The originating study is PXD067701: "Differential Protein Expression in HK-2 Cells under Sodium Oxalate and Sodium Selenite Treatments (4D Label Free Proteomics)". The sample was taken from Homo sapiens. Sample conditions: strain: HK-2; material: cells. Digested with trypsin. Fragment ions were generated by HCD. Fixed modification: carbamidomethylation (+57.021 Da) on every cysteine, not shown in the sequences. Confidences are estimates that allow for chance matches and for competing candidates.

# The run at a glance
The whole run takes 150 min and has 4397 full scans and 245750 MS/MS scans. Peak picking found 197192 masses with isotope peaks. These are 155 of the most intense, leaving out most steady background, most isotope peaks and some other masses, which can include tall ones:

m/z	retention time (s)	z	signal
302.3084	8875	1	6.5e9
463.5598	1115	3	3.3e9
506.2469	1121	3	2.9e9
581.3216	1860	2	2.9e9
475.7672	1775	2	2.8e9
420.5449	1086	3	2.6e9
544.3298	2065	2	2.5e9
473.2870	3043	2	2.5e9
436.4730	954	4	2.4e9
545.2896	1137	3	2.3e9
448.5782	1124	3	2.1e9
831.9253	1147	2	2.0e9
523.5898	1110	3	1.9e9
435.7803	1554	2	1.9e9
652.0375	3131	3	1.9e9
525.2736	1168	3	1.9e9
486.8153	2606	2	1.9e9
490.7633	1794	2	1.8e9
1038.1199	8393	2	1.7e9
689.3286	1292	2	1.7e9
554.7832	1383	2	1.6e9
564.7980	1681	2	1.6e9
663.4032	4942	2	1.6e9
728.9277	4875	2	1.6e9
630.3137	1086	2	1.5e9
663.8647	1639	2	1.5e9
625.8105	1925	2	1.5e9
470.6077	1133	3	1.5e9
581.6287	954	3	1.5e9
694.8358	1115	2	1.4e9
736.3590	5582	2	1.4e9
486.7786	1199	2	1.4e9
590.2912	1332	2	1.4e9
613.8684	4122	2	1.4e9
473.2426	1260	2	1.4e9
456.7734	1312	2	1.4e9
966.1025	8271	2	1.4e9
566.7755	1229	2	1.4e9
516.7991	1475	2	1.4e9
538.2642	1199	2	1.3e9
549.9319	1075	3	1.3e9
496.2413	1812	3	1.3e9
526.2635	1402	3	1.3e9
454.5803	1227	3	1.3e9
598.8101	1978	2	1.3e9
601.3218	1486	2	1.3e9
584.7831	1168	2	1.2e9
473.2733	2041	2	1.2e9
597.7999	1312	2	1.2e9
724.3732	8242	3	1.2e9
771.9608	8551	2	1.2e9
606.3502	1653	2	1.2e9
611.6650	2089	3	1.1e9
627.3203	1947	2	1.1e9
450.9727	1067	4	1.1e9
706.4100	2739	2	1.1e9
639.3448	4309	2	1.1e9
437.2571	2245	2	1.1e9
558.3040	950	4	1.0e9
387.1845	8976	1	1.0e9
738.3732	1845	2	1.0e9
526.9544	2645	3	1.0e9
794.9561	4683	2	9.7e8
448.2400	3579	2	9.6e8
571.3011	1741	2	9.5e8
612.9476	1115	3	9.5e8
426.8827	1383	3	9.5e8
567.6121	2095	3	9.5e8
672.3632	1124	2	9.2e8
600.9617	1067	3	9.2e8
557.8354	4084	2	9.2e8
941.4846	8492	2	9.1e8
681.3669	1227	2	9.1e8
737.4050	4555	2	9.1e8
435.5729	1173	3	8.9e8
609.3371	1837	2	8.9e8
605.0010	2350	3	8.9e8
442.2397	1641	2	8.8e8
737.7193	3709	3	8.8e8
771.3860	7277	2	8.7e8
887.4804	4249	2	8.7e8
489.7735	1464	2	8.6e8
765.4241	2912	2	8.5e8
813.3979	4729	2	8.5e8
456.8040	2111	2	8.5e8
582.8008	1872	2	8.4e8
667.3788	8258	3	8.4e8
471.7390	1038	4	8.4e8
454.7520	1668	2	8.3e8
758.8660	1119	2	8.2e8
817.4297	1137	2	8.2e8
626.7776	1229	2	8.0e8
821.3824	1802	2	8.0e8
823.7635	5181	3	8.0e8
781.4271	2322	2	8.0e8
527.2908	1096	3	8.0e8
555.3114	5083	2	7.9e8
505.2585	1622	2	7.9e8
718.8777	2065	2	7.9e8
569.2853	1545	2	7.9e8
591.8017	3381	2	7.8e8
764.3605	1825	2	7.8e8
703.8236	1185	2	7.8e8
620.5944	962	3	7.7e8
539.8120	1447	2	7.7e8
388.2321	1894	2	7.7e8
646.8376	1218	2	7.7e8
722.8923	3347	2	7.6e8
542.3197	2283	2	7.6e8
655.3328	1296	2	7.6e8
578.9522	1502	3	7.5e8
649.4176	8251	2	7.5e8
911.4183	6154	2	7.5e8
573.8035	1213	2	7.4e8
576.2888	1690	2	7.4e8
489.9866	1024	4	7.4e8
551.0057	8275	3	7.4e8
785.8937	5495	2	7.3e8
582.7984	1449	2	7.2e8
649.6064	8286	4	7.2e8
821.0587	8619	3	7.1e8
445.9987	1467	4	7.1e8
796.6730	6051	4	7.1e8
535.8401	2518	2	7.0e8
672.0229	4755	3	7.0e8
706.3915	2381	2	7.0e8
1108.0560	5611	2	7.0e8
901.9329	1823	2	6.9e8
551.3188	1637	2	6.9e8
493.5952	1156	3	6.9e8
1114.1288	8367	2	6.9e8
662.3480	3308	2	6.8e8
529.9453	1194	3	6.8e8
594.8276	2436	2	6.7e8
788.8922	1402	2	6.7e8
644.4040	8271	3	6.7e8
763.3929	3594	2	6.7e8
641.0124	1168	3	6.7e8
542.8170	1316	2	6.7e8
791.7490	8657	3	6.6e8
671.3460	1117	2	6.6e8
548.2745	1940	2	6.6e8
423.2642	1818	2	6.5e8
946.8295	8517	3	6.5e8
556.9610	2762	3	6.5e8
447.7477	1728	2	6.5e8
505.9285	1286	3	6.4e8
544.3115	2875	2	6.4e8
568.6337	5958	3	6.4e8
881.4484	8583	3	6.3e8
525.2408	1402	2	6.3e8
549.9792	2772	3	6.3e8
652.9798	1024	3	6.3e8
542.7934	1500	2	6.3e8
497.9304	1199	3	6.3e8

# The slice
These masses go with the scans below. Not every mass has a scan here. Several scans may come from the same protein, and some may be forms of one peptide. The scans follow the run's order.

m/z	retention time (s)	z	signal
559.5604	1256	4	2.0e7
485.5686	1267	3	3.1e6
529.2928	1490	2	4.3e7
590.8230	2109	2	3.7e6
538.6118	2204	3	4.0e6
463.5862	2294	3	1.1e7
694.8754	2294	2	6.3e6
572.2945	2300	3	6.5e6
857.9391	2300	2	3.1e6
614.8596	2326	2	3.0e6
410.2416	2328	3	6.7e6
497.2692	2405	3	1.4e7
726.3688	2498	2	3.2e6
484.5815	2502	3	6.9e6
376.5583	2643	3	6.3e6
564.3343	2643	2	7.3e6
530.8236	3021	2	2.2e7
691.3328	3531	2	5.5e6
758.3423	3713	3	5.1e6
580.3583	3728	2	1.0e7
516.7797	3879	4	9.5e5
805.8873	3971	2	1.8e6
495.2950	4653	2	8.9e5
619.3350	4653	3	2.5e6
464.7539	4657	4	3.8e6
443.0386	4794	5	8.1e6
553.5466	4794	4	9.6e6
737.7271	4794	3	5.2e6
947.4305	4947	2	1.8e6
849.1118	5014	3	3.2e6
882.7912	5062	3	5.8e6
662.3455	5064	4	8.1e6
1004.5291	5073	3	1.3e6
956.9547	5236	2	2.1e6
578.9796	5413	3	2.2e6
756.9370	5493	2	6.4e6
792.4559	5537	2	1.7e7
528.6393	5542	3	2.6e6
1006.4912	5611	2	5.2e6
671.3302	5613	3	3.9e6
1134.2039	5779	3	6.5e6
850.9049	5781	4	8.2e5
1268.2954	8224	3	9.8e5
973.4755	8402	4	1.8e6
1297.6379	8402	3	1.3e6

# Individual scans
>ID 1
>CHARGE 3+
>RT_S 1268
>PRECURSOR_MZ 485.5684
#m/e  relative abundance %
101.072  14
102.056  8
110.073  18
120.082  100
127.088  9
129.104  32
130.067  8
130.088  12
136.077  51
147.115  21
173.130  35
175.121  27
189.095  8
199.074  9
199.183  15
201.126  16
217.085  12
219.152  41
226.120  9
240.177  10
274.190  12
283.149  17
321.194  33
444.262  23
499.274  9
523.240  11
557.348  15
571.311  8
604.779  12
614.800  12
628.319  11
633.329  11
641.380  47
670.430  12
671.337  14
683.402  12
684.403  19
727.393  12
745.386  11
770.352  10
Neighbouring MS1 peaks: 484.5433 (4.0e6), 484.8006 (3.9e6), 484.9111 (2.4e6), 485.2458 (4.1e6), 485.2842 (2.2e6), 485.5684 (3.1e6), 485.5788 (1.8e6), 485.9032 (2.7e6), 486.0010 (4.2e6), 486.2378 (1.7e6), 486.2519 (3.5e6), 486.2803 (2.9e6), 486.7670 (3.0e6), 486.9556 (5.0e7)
Assignment: FVYFQNHDAADK, probability 0.65
Protein: Heterogeneous nuclear ribonucleoprotein A0 (HNRNPA0, Q13151), if the peptide is right
Ions assigned:
101.072  immonium Q
110.073  immonium H
120.082  immonium F
129.104  y1-18
130.088  y1-17
136.077  immonium Y
147.115  y1
219.152  a2
523.240  y9^2+
604.779  y10^2+
770.352  y7

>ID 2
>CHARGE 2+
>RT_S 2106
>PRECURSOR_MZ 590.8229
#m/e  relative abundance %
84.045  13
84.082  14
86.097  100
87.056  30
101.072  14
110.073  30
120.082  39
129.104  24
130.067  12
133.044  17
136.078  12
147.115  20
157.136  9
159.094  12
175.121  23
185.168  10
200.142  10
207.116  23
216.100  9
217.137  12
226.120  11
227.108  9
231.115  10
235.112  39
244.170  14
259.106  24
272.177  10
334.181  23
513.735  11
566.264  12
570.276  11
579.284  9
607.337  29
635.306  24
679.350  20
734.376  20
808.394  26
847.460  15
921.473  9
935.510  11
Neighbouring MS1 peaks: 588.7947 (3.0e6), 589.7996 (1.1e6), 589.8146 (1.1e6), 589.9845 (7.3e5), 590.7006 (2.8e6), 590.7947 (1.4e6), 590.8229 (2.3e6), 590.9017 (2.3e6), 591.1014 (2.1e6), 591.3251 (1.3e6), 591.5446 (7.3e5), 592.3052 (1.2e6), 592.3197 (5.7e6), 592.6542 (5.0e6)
Assignment: SFVLVGETGSGK, probability 0.90
Protein: ATP-dependent RNA helicase DHX15 (DHX15, O43143)
Ions assigned:
84.045  immonium E-18
84.082  immonium K-17
86.097  immonium L/I
120.082  immonium F
129.104  y1-18
147.115  y1
207.116  a2
235.112  b2
334.181  b3
635.306  y7
734.376  y8
847.460  y9

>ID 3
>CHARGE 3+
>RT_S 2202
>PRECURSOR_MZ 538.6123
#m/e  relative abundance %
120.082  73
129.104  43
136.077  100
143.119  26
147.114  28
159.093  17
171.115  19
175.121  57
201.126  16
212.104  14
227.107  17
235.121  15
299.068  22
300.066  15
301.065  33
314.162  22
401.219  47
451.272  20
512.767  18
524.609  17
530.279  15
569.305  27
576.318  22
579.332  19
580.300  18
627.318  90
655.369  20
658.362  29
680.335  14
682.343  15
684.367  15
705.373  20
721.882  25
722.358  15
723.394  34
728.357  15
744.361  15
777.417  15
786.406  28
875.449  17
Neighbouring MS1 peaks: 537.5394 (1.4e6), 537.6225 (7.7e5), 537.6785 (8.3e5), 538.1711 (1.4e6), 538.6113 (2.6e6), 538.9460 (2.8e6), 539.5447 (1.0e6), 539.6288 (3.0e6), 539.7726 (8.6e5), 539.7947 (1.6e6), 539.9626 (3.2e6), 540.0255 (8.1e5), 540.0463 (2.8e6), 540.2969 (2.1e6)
Assignment: HPVEIFYTPEPER, probability 0.99
Protein: ATP-dependent RNA helicase DHX15 (DHX15, O43143)
Ions assigned:
120.082  immonium F
136.077  immonium Y
175.121  y1
227.107  internal PE
235.121  b2
314.162  y5^2+
401.219  y3
576.318  b5
627.318  y5
705.373  b6-18
723.394  b6
728.357  y6

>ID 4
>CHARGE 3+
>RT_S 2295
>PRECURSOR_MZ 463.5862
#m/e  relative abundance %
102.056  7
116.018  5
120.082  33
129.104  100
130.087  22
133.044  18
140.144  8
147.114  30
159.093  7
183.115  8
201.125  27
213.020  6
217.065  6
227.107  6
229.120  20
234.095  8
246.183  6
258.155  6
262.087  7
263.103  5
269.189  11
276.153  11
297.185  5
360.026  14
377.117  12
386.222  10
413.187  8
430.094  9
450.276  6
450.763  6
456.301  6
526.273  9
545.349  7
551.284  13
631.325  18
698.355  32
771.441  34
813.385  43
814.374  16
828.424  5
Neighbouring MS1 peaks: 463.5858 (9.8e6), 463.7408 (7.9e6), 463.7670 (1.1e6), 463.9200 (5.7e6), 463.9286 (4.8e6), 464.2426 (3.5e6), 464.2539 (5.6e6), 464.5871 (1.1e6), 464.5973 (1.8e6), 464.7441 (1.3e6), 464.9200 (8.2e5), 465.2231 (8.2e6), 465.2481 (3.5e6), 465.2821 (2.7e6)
Assignment: CTDIKPEWLVK, probability 0.99
Protein: ATP-dependent RNA helicase DHX15 (DHX15, O43143)
Ions assigned:
102.056  immonium E
129.104  y1-18
130.087  y1-17
133.044  a1
147.114  y1
159.093  immonium W
234.095  a2
246.183  y2
262.087  b2
377.117  b3
386.222  y6^2+
413.187  internal PEW
450.276  y7^2+
526.273  internal PEWL
545.349  y4
771.441  y6

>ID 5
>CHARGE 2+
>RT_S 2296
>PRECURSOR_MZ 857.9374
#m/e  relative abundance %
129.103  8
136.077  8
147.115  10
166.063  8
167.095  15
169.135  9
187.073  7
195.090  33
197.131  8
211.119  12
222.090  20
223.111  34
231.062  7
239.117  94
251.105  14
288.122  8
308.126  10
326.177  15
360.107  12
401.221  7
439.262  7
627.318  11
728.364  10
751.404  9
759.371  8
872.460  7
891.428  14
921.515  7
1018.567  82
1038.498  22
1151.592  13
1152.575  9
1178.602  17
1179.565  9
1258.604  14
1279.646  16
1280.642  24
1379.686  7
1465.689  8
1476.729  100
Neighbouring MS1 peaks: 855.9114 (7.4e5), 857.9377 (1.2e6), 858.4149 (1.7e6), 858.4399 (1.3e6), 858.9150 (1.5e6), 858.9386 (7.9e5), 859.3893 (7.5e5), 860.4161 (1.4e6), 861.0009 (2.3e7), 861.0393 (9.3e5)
Relative to scan 3, this peptide measures about 101.05 Da heavier. Recurring here: that scan's y3, y5 and y6.
Assignment: THPVEIFYTPEPER, probability 0.99
Protein: ATP-dependent RNA helicase DHX15 (DHX15, O43143)
Ions assigned:
136.077  immonium Y
169.135  internal PV-28
197.131  internal PV
211.119  a2
239.117  b2
401.221  y3
439.262  internal PVEI
627.318  y5
728.364  y6
891.428  y7
1038.498  y8
1151.592  y9
1280.642  y10
1379.686  y11
1476.729  y12

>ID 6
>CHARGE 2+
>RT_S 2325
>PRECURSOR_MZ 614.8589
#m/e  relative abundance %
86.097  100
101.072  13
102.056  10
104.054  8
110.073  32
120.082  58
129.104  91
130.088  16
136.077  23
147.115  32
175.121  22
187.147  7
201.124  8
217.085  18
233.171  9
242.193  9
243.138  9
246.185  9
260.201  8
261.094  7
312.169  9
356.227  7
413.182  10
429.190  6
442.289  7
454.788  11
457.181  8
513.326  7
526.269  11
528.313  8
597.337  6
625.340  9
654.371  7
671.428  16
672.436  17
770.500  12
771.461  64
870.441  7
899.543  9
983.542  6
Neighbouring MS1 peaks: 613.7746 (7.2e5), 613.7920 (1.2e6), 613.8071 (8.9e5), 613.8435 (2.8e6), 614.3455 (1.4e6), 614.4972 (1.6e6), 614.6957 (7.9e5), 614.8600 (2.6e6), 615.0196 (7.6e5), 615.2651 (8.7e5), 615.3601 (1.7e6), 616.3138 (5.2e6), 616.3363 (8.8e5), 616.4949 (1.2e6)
Against scan 4, this peptide measures about 160.03 Da lighter. The peaks in common include that scan's y1 and y2. Shifted by that mass: that scan's b3 to 217.085 (b2 here).
Assignment: TDIKPEWLVK, probability 0.99
Protein: ATP-dependent RNA helicase DHX15 (DHX15, O43143)
Ions assigned:
86.097  immonium L/I
102.056  immonium E
129.104  y1-18
130.088  y1-17
147.115  y1
217.085  b2
246.185  y2
526.269  internal PEWL
625.340  internal PEWLV
771.461  y6
870.441  b7
899.543  y7
983.542  b8

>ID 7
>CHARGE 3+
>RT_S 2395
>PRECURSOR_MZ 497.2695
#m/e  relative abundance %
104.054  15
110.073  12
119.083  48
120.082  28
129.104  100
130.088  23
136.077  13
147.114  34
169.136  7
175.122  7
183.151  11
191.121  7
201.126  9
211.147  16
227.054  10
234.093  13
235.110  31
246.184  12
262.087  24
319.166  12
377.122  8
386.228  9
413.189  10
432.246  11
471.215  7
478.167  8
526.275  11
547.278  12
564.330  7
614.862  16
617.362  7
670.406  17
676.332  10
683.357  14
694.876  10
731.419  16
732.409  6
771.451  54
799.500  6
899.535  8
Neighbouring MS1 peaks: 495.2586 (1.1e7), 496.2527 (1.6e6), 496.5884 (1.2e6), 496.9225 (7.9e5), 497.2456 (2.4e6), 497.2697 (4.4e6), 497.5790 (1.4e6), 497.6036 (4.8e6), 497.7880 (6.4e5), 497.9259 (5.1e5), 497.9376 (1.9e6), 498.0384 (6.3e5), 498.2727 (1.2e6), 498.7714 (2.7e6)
Against scan 4, the neutral mass is about 101.05 Da heavier. Recurring here: that scan's y1, y2, y6 and y6^2+. Shifted by that mass: scan 4's b3 to 478.167 (b4 here).
Assignment: TCTDIKPEWLVK, probability 0.99
Protein: ATP-dependent RNA helicase DHX15 (DHX15, O43143)
Ions assigned:
129.104  y1-18
130.088  y1-17
147.114  y1
234.093  a2
246.184  y2
262.087  b2
386.228  y6^2+
413.189  internal PEW
478.167  b4
526.275  internal PEWL
564.330  y9^2+
614.862  y10^2+
694.876  y11^2+
771.451  y6
899.535  y7

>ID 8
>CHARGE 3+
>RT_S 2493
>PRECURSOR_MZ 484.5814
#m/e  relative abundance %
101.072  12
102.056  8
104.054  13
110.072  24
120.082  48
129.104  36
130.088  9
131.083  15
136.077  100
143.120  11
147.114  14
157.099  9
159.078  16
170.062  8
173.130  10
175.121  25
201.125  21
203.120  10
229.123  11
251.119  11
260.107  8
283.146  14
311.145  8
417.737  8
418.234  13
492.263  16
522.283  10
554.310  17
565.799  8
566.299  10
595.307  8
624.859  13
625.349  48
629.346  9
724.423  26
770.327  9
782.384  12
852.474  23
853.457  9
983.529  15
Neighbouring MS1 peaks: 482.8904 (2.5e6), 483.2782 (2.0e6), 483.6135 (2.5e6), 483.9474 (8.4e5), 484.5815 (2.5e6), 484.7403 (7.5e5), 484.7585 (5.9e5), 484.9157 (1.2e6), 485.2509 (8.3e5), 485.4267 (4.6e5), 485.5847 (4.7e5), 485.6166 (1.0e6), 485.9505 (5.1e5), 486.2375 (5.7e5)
Assignment: TGYFMQVAHLER, probability 0.99
Protein: ATP-dependent RNA helicase DHX15 (DHX15, O43143)
Ions assigned:
101.072  immonium Q
102.056  immonium E
104.054  immonium M
110.072  immonium H
120.082  immonium F
131.083  a2
136.077  immonium Y
159.078  b2
175.121  y1
260.107  internal MQ
283.146  internal YF-28
311.145  internal YF
417.737  y7-18^2+
418.234  y7-17^2+
492.263  y8^2+
554.310  y4
565.799  y9^2+
566.299  y9^2+ isotope
625.349  y5
724.423  y6
852.474  y7
983.529  y8

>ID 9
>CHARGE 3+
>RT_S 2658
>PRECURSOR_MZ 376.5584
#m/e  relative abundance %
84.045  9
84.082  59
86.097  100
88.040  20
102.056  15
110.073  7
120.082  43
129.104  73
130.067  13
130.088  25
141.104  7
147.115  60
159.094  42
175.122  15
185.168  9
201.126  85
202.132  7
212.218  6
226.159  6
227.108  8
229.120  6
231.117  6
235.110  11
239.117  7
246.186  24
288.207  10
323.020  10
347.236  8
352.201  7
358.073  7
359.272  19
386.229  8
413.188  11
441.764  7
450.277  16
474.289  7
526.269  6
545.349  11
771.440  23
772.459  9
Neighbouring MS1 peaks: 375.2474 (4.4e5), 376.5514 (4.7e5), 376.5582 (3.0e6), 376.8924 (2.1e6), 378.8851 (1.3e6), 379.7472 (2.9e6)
Compared with scan 4, this peptide measures about 261.08 Da lighter. The peaks in common include that scan's y1, y2, y4, y6, y6^2+ and y7^2+.
Assignment: DIKPEWLVK, probability 0.99
Protein: ATP-dependent RNA helicase DHX15 (DHX15, O43143)
Ions assigned:
84.045  immonium E-18
84.082  immonium K-17
86.097  immonium L/I
88.040  a1
102.056  immonium E
129.104  y1-18
130.088  y1-17
147.115  y1
159.094  immonium W
201.126  a2
202.132  a2 isotope
226.159  internal KP
227.108  internal PE
229.120  b2
246.186  y2
359.272  y3
386.229  y6^2+
413.188  internal PEW
441.764  y7-17^2+
450.277  y7^2+
526.269  internal PEWL
545.349  y4
771.440  y6

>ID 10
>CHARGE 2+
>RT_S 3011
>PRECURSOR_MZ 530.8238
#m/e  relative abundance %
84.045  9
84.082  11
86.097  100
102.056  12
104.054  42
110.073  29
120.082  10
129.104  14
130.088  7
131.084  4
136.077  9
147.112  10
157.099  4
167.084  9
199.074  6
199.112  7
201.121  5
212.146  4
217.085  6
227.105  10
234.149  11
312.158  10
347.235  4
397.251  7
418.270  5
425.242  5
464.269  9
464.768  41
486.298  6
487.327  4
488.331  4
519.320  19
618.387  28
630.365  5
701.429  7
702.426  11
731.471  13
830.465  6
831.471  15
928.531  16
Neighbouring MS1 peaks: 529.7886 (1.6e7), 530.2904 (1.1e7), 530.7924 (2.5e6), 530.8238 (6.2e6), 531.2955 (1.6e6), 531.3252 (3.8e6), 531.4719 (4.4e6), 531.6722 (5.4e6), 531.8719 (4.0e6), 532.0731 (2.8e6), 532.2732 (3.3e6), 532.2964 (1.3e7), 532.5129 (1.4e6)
Assignment: ESLLVTAISK, probability 0.99
Protein: ATP-dependent RNA helicase DHX15 (DHX15, O43143)
Ions assigned:
84.045  immonium E-18
84.082  immonium K-17
86.097  immonium L/I
102.056  a1
129.104  y1-18
130.088  y1-17
147.112  y1
199.074  b2-18
217.085  b2
234.149  y2
312.158  b3-18
347.235  y3
418.270  y4
425.242  b4-18
519.320  y5
618.387  y6
731.471  y7

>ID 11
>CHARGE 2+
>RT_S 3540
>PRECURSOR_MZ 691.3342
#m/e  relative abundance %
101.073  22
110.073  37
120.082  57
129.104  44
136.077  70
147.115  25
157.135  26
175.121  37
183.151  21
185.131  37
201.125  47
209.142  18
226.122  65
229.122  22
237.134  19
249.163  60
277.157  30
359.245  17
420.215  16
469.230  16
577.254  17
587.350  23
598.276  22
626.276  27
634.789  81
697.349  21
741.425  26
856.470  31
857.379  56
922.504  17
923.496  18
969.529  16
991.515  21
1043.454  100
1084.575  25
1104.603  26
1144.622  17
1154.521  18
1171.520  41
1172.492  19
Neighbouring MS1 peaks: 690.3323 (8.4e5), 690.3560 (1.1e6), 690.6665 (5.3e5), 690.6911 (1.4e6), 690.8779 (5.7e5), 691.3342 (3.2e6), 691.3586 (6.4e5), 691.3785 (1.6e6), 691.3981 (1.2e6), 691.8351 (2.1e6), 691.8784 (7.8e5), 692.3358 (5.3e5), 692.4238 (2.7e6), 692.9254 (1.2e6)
Assignment: IPQWCVEYMR, probability 0.99
Protein: ATP-dependent RNA helicase DHX15 (DHX15, O43143)
Ions assigned:
101.073  immonium Q
136.077  immonium Y
175.121  y1
183.151  a2
469.230  y3
577.254  y8-18^2+
598.276  y4
626.276  y9-17^2+
634.789  y9^2+
697.349  y5
857.379  y6
1043.454  y7
1171.520  y8

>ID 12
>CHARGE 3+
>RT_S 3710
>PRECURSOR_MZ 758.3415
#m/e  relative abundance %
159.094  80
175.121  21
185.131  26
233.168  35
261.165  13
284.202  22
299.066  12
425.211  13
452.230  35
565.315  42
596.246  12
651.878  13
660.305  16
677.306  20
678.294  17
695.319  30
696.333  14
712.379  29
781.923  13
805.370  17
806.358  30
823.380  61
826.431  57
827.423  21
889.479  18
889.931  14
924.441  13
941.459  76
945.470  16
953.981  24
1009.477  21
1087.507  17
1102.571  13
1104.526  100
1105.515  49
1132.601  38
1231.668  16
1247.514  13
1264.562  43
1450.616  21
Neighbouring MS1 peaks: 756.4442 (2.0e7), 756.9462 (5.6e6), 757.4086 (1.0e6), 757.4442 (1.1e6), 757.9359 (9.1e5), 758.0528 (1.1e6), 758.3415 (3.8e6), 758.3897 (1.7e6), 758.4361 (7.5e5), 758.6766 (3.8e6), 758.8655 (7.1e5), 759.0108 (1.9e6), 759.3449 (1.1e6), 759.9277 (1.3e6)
Assignment: QNHESVQWCYDNFINYR, probability 0.99
Protein: ATP-dependent RNA helicase DHX15 (DHX15, O43143)
Ions assigned:
159.094  immonium W
175.121  y1
233.168  internal FI-28
261.165  internal FI
452.230  y3
565.315  y4
596.246  b5
677.306  b6-18
678.294  b6-17
695.319  b6
712.379  y5
805.370  b7-18
806.358  b7-17
823.380  b7
826.431  y6
924.441  y7-17
941.459  y7
1087.507  y8-17
1104.526  y8
1264.562  y9

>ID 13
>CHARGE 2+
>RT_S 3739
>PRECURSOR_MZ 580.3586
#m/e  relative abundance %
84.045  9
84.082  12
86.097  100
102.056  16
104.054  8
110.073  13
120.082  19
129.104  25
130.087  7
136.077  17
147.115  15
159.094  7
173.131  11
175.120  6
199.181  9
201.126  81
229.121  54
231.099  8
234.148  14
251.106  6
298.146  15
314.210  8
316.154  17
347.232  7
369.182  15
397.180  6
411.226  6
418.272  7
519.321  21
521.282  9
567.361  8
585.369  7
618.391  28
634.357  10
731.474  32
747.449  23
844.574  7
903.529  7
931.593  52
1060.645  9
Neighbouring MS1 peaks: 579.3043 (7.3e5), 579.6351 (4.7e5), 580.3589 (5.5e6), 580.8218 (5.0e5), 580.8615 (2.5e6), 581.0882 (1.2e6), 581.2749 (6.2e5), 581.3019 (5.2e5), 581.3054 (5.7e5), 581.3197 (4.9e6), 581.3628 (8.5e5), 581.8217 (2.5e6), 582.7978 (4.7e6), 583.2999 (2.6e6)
Relative to scan 10, this peptide measures about 99.07 Da heavier. The peaks in common include that scan's y1, y2, y3, y4, y5, y6 and y7. Shifted by that mass: that scan's b2 to 316.154 (b3 here).
Assignment: VESLLVTAISK, probability 0.99
Protein: ATP-dependent RNA helicase DHX15 (DHX15, O43143)
Ions assigned:
84.045  immonium E-18
84.082  immonium K-17
86.097  immonium L/I
102.056  immonium E
129.104  y1-18
130.087  y1-17
147.115  y1
201.126  a2
229.121  b2
234.148  y2
298.146  b3-18
314.210  internal SLL
316.154  b3
347.232  y3
411.226  b4-18
418.272  y4
519.321  y5
618.391  y6
731.474  y7
931.593  y9
1060.645  y10

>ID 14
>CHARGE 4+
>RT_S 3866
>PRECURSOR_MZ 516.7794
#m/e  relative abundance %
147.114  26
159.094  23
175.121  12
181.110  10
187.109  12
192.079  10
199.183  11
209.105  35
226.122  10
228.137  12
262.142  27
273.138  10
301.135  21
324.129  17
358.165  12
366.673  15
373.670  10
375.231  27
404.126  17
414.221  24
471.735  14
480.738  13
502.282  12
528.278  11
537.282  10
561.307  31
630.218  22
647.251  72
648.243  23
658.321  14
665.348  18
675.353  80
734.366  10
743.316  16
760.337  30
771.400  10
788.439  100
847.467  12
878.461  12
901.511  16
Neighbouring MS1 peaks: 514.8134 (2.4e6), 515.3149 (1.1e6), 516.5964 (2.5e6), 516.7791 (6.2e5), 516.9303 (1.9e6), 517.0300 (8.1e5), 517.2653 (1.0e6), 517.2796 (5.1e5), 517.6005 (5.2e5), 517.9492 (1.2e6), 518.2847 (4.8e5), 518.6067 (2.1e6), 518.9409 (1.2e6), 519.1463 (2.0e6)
Assignment: AHIDGDHLTLLNVYHAFK, probability 0.90
Protein: ATP-dependent RNA helicase DHX15 (DHX15, O43143)
Ions assigned:
147.114  y1
181.110  a2
209.105  b2
373.670  b7^2+
471.735  b9-18^2+
480.738  b9^2+
502.282  y4
528.278  b10-18^2+
537.282  b10^2+
665.348  y5
878.461  y7

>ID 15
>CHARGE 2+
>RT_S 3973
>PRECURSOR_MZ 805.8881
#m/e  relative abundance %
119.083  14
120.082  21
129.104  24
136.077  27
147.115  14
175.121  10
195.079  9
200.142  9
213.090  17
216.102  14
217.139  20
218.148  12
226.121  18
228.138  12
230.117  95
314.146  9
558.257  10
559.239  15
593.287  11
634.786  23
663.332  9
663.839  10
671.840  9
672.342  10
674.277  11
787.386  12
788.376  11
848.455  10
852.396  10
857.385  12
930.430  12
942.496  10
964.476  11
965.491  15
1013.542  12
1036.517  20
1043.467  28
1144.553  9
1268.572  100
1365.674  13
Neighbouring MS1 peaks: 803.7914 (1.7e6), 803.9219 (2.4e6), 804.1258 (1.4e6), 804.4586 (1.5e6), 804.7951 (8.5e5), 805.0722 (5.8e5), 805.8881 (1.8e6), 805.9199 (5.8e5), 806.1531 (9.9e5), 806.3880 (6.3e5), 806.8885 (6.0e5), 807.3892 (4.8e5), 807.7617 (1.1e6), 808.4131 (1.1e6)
Assignment: TQIPQWCVEYMR, probability 0.25
Protein: ATP-dependent RNA helicase DHX15 (DHX15, O43143), if the peptide is right
Ions assigned:
136.077  immonium Y
175.121  y1
213.090  b2-17
230.117  b2
634.786  y9^2+
1268.572  y9

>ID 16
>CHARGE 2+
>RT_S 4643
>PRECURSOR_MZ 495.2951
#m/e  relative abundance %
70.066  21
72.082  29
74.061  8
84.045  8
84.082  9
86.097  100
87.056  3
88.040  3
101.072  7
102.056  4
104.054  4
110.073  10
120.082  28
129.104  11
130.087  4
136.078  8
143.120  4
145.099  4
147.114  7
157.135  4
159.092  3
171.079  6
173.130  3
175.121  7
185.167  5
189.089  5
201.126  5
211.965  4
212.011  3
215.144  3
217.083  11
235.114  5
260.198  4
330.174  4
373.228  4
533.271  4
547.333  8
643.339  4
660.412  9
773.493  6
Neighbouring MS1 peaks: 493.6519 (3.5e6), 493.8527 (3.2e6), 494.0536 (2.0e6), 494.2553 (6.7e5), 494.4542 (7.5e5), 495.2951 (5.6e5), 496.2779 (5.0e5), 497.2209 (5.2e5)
Assignment: TDILMGVLK, probability 0.99
Protein: ATP-dependent RNA helicase DHX15 (DHX15, O43143)
Ions assigned:
72.082  immonium V
74.061  a1
84.082  immonium K-17
86.097  immonium L/I
88.040  immonium D
104.054  immonium M
129.104  y1-18
130.087  y1-17
147.114  y1
189.089  a2
217.083  b2
260.198  y2
330.174  b3
547.333  y5
660.412  y6
773.493  y7

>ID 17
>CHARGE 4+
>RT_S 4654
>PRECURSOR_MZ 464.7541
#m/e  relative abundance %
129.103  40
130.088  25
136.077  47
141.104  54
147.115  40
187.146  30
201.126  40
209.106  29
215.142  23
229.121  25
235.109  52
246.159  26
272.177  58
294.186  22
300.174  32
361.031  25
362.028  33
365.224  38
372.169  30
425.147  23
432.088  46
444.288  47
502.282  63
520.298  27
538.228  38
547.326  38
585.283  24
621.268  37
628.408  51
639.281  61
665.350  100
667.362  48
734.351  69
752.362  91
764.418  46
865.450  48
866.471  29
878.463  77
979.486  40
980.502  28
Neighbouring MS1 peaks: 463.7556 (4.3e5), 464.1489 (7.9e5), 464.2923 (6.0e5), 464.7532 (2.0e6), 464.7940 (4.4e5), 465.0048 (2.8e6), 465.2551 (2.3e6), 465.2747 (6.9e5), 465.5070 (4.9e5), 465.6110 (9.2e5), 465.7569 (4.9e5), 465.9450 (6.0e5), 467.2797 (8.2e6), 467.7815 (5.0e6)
Relative to scan 14, this peptide measures about 208.10 Da lighter. Recurring here: that scan's y1, y4, y5 and y7.
Assignment: IDGDHLTLLNVYHAFK, probability 0.99
Protein: ATP-dependent RNA helicase DHX15 (DHX15, O43143)
Ions assigned:
129.103  y1-18
130.088  y1-17
136.077  immonium Y
147.115  y1
187.146  internal LT-28
201.126  a2
209.106  internal HA
215.142  internal LT
229.121  b2
294.186  y2
365.224  y3
372.169  internal YHA
425.147  internal DGDH
502.282  y4
538.228  b5
665.350  y5
734.351  b7-18
752.362  b7
764.418  y6
865.450  b8
878.463  y7

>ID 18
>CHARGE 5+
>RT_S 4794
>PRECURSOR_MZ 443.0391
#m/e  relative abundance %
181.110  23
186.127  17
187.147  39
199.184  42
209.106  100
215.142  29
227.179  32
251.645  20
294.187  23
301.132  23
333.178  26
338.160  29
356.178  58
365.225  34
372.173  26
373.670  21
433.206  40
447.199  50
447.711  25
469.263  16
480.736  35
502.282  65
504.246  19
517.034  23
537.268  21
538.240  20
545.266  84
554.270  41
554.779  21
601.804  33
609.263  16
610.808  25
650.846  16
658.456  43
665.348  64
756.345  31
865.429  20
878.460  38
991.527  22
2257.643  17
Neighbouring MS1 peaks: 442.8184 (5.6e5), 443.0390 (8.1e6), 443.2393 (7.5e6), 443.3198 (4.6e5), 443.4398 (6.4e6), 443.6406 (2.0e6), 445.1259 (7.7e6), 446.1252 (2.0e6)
Against scan 14, the neutral mass is about 147.07 Da heavier. The peaks in common include that scan's y4, y5 and y7. Moved by the same mass, divided by the ion's charge: scan 14's b2 to 356.178 (b3 here), b7^2+ to 447.199 (b8^2+ here), b9^2+ to 554.270 (b10^2+ here), b10^2+ to 610.808 (b11^2+ here), y1 to 294.187 (y2 here).
Assignment: FAHIDGDHLTLLNVYHAFK, probability 0.99
Protein: ATP-dependent RNA helicase DHX15 (DHX15, O43143)
Ions assigned:
181.110  internal AH-28
187.147  internal LT-28
199.184  internal LL-28
209.106  internal AH
215.142  internal LT
227.179  internal LL
251.645  y4^2+
294.187  y2
301.132  internal YH
333.178  y5^2+
338.160  b3-18
356.178  b3
365.225  y3
372.173  internal YHA
447.199  b8^2+
469.263  b4
502.282  y4
545.266  b10-18^2+
554.270  b10^2+
601.804  b11-18^2+
610.808  b11^2+
665.348  y5
756.345  b7
878.460  y7
991.527  y8

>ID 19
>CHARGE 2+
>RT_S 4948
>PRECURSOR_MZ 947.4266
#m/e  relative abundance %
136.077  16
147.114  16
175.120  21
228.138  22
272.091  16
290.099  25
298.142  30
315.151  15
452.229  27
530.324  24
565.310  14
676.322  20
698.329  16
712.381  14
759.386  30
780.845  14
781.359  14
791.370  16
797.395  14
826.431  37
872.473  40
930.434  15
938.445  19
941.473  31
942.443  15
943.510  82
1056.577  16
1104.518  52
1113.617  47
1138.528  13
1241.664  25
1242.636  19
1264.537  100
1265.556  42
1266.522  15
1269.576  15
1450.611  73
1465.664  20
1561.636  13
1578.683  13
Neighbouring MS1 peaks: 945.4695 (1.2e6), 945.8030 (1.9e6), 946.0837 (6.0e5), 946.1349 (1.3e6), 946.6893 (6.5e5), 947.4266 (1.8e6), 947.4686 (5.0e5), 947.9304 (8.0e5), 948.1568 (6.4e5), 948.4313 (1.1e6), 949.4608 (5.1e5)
Compared with scan 12, this peptide measures about 379.16 Da lighter. Shared peaks include that scan's y1, y3, y4, y5, y6, y8 and y9.
Assignment: ESVQWCYDNFINYR, probability 0.99
Protein: ATP-dependent RNA helicase DHX15 (DHX15, O43143)
Ions assigned:
136.077  immonium Y
175.120  y1
298.142  b3-18
452.229  y3
565.310  y4
712.381  y5
780.845  y11-18^2+
826.431  y6
1104.518  y8
1264.537  y9
1450.611  y10
1561.636  y11-17
1578.683  y11

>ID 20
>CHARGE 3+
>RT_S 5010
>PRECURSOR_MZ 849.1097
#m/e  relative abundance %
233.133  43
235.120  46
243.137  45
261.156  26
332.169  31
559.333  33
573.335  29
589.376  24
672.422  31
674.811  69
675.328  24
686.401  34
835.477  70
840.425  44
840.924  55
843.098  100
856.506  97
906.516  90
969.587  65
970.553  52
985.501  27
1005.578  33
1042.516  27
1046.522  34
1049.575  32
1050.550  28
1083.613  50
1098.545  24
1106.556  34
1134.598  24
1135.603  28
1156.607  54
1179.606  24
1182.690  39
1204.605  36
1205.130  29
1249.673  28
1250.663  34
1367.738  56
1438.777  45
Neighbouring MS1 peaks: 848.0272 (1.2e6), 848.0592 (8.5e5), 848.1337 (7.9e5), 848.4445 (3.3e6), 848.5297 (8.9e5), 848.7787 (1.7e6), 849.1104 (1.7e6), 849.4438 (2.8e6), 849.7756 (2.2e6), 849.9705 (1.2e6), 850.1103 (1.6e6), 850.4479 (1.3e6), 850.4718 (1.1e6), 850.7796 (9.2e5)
Assignment: HPVEIFYTPEPERDYLEAAIR, probability 0.60
Protein: ATP-dependent RNA helicase DHX15 (DHX15, O43143), if the peptide is right
Ions assigned:
235.120  b2
559.333  y5
835.477  y7
843.098  prec-18^3+
985.501  y16^2+
1106.556  y18^2+
1204.605  y20^2+

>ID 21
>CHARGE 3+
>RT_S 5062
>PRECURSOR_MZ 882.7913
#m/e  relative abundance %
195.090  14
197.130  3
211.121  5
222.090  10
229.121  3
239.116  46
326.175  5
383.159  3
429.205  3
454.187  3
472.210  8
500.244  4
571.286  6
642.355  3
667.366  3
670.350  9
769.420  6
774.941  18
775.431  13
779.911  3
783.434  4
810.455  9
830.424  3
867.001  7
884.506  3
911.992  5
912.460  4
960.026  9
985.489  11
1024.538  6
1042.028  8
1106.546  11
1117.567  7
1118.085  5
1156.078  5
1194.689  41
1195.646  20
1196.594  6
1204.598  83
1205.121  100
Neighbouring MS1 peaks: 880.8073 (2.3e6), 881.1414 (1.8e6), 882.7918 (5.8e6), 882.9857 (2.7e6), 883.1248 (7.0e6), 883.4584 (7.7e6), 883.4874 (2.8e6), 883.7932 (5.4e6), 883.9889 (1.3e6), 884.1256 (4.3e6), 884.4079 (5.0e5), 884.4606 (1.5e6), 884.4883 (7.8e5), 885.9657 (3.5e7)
Assignment: THPVEIFYTPEPERDYLEAAIR, probability 0.90
Protein: ATP-dependent RNA helicase DHX15 (DHX15, O43143)
Ions assigned:
211.121  a2
239.116  b2
779.911  y13^2+
830.424  y14^2+
985.489  y16^2+
1042.028  y17^2+
1106.546  y18^2+
1156.078  y19^2+
1204.598  y20^2+

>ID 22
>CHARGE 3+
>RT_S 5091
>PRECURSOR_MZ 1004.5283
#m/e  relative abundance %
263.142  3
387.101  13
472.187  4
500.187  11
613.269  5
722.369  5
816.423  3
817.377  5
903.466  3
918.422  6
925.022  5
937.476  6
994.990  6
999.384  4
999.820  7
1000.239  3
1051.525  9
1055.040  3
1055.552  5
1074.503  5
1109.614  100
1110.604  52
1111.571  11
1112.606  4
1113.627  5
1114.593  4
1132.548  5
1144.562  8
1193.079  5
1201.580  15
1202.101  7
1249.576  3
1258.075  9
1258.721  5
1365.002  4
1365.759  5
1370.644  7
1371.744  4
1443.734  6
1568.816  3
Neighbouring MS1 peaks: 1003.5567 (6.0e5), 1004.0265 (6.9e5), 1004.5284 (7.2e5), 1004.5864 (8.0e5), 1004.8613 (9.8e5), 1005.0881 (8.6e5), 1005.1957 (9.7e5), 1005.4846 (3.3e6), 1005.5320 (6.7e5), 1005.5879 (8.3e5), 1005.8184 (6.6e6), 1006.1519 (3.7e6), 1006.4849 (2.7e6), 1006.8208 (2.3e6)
Assignment: VYVYLQHPAGIEPTPTLTLTGHDEFGR, probability 0.60
Protein: Integrin alpha-5 (ITGA5, P08648), if the peptide is right
Ions assigned:
263.142  b2
722.369  y13^2+
817.377  y7
903.466  b7
918.422  y8
1055.040  y20^2+
1111.571  b10-17
1132.548  y10
1443.734  y13
1568.816  b14

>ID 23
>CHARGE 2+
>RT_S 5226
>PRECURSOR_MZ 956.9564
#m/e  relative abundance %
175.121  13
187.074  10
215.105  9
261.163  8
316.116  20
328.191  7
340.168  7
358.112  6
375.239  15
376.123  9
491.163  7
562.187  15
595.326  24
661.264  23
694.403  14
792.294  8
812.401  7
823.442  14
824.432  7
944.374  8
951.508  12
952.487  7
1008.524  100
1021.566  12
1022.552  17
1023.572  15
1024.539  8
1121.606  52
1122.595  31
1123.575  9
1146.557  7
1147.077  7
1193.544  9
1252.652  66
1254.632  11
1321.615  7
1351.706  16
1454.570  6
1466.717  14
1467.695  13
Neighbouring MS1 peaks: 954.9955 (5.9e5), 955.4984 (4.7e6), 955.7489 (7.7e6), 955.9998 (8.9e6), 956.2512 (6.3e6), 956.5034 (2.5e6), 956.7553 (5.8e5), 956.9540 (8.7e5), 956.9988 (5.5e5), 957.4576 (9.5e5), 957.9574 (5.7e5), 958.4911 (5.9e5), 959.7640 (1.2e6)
Assignment: ADEMDVMLGQEVGYSIR, probability 0.99
Protein: ATP-dependent RNA helicase DHX15 (DHX15, O43143)
Ions assigned:
175.121  y1
187.074  b2
215.105  internal DV
316.116  b3
358.112  internal DEM-18
375.239  y3
376.123  internal DEM
562.187  b5
595.326  y5
661.264  b6
694.403  y6
792.294  b7
823.442  y7
951.508  y8
1008.524  y9
1121.606  y10
1252.652  y11
1351.706  y12

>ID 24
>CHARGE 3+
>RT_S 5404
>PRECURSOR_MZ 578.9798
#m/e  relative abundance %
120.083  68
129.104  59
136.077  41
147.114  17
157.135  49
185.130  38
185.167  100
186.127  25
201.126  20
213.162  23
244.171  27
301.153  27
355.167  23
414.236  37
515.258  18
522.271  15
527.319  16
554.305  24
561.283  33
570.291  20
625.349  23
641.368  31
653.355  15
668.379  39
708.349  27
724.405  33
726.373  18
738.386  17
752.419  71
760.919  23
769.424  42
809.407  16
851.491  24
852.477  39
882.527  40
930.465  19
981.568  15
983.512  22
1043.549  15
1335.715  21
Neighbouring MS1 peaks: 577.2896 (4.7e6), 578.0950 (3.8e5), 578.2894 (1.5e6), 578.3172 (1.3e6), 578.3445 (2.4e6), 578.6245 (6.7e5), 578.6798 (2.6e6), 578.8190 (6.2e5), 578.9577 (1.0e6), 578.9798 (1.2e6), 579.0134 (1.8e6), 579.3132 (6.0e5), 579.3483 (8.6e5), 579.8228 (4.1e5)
Against scan 8, the neutral mass is about 283.20 Da heavier. Recurring here: that scan's y4, y5, y7 and y8.
Assignment: ALVTGYFMQVAHLER, probability 0.90
Protein: ATP-dependent RNA helicase DHX15 (DHX15, O43143)
Ions assigned:
120.083  immonium F
136.077  immonium Y
157.135  a2
185.130  b2
554.305  y4
625.349  y5
724.405  y6
726.373  y12^2+
852.477  y7
983.512  y8

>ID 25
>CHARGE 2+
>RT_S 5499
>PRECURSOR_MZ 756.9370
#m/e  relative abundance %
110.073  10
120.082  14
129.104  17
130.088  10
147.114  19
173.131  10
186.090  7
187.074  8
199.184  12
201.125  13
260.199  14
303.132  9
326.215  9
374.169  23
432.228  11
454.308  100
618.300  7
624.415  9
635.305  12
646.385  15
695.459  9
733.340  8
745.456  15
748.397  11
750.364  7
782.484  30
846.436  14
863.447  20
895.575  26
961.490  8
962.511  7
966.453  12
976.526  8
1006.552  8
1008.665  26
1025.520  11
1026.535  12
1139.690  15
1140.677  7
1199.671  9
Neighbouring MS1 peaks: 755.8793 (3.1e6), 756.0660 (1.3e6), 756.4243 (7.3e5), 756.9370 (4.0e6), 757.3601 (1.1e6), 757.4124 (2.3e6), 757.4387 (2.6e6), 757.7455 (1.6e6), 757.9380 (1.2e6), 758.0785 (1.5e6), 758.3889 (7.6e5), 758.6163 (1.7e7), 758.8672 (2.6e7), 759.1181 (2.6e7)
Assignment: STNAMLISAGLPPLK, probability 0.99
Protein: ATP-dependent RNA helicase DHX15 (DHX15, O43143)
Ions assigned:
129.104  y1-18
130.088  y1-17
147.114  y1
173.131  internal IS-28
186.090  internal NA
201.125  internal IS
260.199  y2
303.132  b3
374.169  b4
454.308  y4
618.300  b6
624.415  y6
695.459  y7
782.484  y8
895.575  y9
1008.665  y10
1139.690  y11

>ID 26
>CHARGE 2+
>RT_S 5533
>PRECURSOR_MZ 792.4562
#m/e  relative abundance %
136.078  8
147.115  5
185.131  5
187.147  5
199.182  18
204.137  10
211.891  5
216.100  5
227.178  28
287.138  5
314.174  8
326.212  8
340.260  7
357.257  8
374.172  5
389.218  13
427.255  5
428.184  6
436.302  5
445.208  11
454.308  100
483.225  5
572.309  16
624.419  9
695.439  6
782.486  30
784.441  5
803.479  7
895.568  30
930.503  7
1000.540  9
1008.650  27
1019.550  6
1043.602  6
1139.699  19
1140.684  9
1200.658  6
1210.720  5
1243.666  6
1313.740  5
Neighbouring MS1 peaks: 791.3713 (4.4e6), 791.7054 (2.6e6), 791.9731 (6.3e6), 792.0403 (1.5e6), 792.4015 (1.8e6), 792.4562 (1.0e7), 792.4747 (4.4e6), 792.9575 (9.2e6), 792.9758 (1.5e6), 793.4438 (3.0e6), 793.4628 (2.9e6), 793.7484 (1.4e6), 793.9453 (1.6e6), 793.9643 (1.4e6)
Against scan 25, the neutral mass is about 71.04 Da heavier. Recurring here: scan 25's y1, y4, y6, y8, y9, y10 and y11. Shifted by that mass: that scan's b3 to 374.172 (b4 here), b4 to 445.208 (b5 here).
Assignment: ASTNAMLISAGLPPLK, probability 0.99
Protein: ATP-dependent RNA helicase DHX15 (DHX15, O43143)
Ions assigned:
147.115  y1
199.182  internal LI-28
216.100  internal TN
227.178  internal LI
287.138  internal TNA
357.257  y3
374.172  b4
428.184  b5-17
445.208  b5
454.308  y4
624.419  y6
695.439  y7
782.486  y8
895.568  y9
1008.650  y10
1139.699  y11
1210.720  y12

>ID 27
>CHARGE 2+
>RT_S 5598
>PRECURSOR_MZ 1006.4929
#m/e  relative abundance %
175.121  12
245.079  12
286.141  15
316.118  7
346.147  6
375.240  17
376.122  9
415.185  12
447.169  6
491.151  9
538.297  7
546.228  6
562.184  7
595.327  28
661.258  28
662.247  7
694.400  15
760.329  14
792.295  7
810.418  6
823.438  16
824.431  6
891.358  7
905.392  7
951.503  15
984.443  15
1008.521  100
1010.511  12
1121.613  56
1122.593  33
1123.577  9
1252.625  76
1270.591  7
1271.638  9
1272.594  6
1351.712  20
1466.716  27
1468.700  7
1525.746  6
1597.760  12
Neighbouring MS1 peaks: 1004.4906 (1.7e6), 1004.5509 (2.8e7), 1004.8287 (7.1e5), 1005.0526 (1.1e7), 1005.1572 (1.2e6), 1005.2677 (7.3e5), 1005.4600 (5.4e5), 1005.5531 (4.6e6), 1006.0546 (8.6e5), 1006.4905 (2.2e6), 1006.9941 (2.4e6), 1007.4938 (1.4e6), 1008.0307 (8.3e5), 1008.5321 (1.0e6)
Relative to scan 23, this peptide measures about 99.07 Da heavier. The peaks in common include scan 23's y5, y6, y7, y8, y9, y10, y11 and y12. Moved by the same mass: that scan's b2 to 286.141 (b3 here), b3 to 415.185 (b4 here), b5 to 661.258 (b6 here), b6 to 760.329 (b7 here), b7 to 891.358 (b8 here).
Assignment: VADEMDVMLGQEVGYSIR, probability 0.99
Protein: ATP-dependent RNA helicase DHX15 (DHX15, O43143)
Ions assigned:
175.121  y1
245.079  internal DE
286.141  b3
316.118  internal ADE
346.147  internal MDV
375.240  y3
376.122  internal DEM
415.185  b4
491.151  internal DEMD
538.297  y4
546.228  b5
595.327  y5
661.258  b6
694.400  y6
760.329  b7
823.438  y7
891.358  b8
951.503  y8
1008.521  y9
1121.613  y10
1252.625  y11
1351.712  y12
1466.716  y13
1597.760  y14

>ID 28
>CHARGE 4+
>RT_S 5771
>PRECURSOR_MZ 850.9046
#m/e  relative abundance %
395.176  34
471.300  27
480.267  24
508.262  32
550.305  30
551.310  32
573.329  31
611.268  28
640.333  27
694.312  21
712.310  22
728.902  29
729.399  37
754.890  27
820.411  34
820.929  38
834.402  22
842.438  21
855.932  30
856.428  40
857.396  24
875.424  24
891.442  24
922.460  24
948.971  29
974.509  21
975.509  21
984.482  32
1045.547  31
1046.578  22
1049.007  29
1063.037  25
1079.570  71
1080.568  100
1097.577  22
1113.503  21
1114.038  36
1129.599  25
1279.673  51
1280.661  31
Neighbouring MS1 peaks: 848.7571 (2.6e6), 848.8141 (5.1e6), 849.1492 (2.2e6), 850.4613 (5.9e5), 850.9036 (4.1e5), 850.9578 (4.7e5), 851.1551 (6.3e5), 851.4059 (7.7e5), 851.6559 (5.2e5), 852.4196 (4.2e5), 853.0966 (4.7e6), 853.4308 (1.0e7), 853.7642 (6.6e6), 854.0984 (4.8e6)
Assignment: CFGFVTYSNVEEADAAMAASPHAVDGNTVELK, probability 0.90
Protein: Heterogeneous nuclear ribonucleoprotein A0 (HNRNPA0, Q13151)
Ions assigned:
611.268  b5
640.333  y12^2+
694.312  b6-18
712.310  b6
754.890  y15^2+
820.411  y16^2+
855.932  y17^2+
856.428  y17^2+ isotope
891.442  y18^2+
948.971  y19^2+
974.509  y9
975.509  y9 isotope
984.482  y20^2+
1045.547  y10
1049.007  y21^2+
1113.503  y22^2+
1279.673  y12

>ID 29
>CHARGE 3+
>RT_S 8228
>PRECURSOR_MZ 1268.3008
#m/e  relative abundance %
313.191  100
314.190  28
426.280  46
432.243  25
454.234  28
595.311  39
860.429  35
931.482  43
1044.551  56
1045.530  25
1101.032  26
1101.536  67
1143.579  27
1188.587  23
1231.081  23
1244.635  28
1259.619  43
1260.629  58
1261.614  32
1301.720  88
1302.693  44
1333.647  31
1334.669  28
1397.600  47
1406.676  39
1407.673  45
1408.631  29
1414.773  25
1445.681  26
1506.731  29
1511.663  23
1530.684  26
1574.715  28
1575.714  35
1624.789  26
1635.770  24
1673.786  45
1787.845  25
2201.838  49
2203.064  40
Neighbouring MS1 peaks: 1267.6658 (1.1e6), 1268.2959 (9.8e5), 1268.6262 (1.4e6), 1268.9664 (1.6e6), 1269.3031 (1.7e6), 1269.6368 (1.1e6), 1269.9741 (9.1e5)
Assignment: AQILLDCGEDNICVPDLQLEVFGEQN[Deamidated]HVYLGDK, probability 0.50; or AQILLDCGEDNICVPDLQLEVFGEQ[Deamidated]NHVYLGDK, probability 0.15; or AQILLDCGEDNICVPDLQLEVFGEQNHVYLGDK at M+1, probability 0.15; or AQILLDCGEDNICVPDLQ[Deamidated]LEVFGEQNHVYLGDK, probability 0.05
The 1 Da shift has two readings: isotope or deamidation.
Protein: Integrin alpha-5 (ITGA5, P08648)
Ions assigned under the best match:
313.191  b3
432.243  y4
454.234  internal PDLQ
595.311  y5
1101.536  y19^2+
1231.081  y21^2+
1407.673  y12
1506.731  y13
1635.770  y14

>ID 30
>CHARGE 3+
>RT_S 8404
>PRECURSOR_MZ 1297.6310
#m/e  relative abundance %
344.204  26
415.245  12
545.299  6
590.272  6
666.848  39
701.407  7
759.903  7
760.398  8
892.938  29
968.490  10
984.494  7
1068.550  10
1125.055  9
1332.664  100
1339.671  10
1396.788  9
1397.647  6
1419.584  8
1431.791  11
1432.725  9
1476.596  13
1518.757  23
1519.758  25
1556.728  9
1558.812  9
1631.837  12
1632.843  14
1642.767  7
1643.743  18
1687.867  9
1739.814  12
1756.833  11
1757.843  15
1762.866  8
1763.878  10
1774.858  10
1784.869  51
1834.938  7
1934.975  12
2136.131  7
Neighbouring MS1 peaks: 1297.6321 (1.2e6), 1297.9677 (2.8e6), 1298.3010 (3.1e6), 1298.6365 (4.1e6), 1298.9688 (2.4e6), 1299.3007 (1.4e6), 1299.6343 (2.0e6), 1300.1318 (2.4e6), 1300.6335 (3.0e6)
Assignment: MVIASCDYNCSNEVLSITAMLSVPQCFVRPTEAK, probability 0.90
Protein: ATP-dependent RNA helicase DHX15 (DHX15, O43143)
Ions assigned:
344.204  b3
415.245  b4
545.299  y5
666.848  y11^2+
701.407  y6
759.903  y13^2+
760.398  y13^2+ isotope
1332.664  y11
1518.757  y13
1519.758  y13 isotope
1631.837  y14
1632.843  y14 isotope
1762.866  y15
1763.878  y15 isotope
1934.975  y17

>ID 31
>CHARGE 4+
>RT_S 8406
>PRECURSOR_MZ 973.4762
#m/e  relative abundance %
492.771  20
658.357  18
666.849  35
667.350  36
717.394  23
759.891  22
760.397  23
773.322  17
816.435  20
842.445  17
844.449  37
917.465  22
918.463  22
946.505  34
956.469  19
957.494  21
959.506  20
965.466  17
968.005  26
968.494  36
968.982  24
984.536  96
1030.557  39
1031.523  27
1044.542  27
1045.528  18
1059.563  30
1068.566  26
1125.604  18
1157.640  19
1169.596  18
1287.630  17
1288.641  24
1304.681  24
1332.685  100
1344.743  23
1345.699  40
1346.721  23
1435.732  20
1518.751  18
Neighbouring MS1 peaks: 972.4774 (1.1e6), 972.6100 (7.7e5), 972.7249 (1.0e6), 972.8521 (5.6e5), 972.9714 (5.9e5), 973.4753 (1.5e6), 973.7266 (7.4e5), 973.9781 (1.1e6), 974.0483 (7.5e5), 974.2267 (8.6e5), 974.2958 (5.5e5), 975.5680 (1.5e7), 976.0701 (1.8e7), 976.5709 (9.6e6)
Same neutral mass as scan 30, at another charge and at about the same time. Recurring here: scan 30's y11, y11^2+, y13 and y13^2+.
Assignment: MVIASCDYNCSNEVLSITAMLSVPQCFVRPTEAK, probability 0.60
Protein: ATP-dependent RNA helicase DHX15 (DHX15, O43143), if the peptide is right
Ions assigned:
666.849  y11^2+
667.350  y11^2+ isotope
759.891  y13^2+
760.397  y13^2+ isotope
816.435  y14^2+
917.465  y16^2+
968.005  y17^2+
1332.685  y11
1518.751  y13

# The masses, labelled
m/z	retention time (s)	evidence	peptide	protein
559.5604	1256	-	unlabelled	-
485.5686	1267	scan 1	FVYFQNHDAADK (uncertain)	HNRNPA0, if the peptide is right
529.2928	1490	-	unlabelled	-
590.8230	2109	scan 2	SFVLVGETGSGK	DHX15
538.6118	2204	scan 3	HPVEIFYTPEPER	DHX15
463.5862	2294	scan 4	CTDIKPEWLVK	DHX15
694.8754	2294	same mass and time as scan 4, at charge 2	CTDIKPEWLVK	DHX15
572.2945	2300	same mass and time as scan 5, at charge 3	THPVEIFYTPEPER	DHX15
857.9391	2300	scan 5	THPVEIFYTPEPER	DHX15
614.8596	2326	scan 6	TDIKPEWLVK	DHX15
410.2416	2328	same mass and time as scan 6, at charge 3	TDIKPEWLVK	DHX15
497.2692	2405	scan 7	TCTDIKPEWLVK	DHX15
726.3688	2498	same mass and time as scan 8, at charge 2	TGYFMQVAHLER	DHX15
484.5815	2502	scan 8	TGYFMQVAHLER	DHX15
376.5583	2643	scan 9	DIKPEWLVK	DHX15
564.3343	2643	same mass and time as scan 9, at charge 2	DIKPEWLVK	DHX15
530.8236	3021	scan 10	ESLLVTAISK	DHX15
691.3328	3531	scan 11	IPQWCVEYMR	DHX15
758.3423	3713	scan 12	QNHESVQWCYDNFINYR	DHX15
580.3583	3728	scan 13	VESLLVTAISK	DHX15
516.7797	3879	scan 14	AHIDGDHLTLLNVYHAFK	DHX15
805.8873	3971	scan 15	TQIPQWCVEYMR (only a guess)	DHX15, if the peptide is right
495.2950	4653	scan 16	TDILMGVLK	DHX15
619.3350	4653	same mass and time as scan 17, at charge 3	IDGDHLTLLNVYHAFK	DHX15
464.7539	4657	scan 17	IDGDHLTLLNVYHAFK	DHX15
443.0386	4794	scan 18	FAHIDGDHLTLLNVYHAFK	DHX15
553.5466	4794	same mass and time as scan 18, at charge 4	FAHIDGDHLTLLNVYHAFK	DHX15
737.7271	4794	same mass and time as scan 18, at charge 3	FAHIDGDHLTLLNVYHAFK	DHX15
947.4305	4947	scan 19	ESVQWCYDNFINYR	DHX15
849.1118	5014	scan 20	HPVEIFYTPEPERDYLEAAIR (uncertain)	DHX15, if the peptide is right
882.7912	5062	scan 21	THPVEIFYTPEPERDYLEAAIR	DHX15
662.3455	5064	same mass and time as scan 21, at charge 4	THPVEIFYTPEPERDYLEAAIR	DHX15
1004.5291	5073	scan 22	VYVYLQHPAGIEPTPTLTLTGHDEFGR (uncertain)	ITGA5, if the peptide is right
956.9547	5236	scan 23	ADEMDVMLGQEVGYSIR	DHX15
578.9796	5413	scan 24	ALVTGYFMQVAHLER	DHX15
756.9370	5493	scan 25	STNAMLISAGLPPLK	DHX15
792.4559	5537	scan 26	ASTNAMLISAGLPPLK	DHX15
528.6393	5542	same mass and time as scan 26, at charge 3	ASTNAMLISAGLPPLK	DHX15
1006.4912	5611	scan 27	VADEMDVMLGQEVGYSIR	DHX15
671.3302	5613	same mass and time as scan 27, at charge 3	VADEMDVMLGQEVGYSIR	DHX15
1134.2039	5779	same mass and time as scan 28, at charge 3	CFGFVTYSNVEEADAAMAASPHAVDGNTVELK	HNRNPA0
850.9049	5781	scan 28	CFGFVTYSNVEEADAAMAASPHAVDGNTVELK	HNRNPA0
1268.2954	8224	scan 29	AQILLDCGEDNICVPDLQLEVFGEQN[Deamidated]HVYLGDK (uncertain)	ITGA5
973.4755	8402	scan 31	MVIASCDYNCSNEVLSITAMLSVPQCFVRPTEAK (uncertain)	DHX15, if the peptide is right
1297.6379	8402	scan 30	MVIASCDYNCSNEVLSITAMLSVPQCFVRPTEAK	DHX15

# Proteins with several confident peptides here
- Scans 2, 3, 4, 5, 6, 7, 8, 9, 10, 11, 12, 13, 14, 16, 17, 18, 19, 21, 23, 24, 25, 26, 27 and 30: 24 peptides of ATP-dependent RNA helicase DHX15 (DHX15, O43143). These scans cover residues 63-78, 155-166, 170-179, 205-222, 269-277, 316-337, 453-463, 574-607, 617-652, 692-706 and 749-760 of its 795 residues. Scans 15, 20 and 31 may belong here too.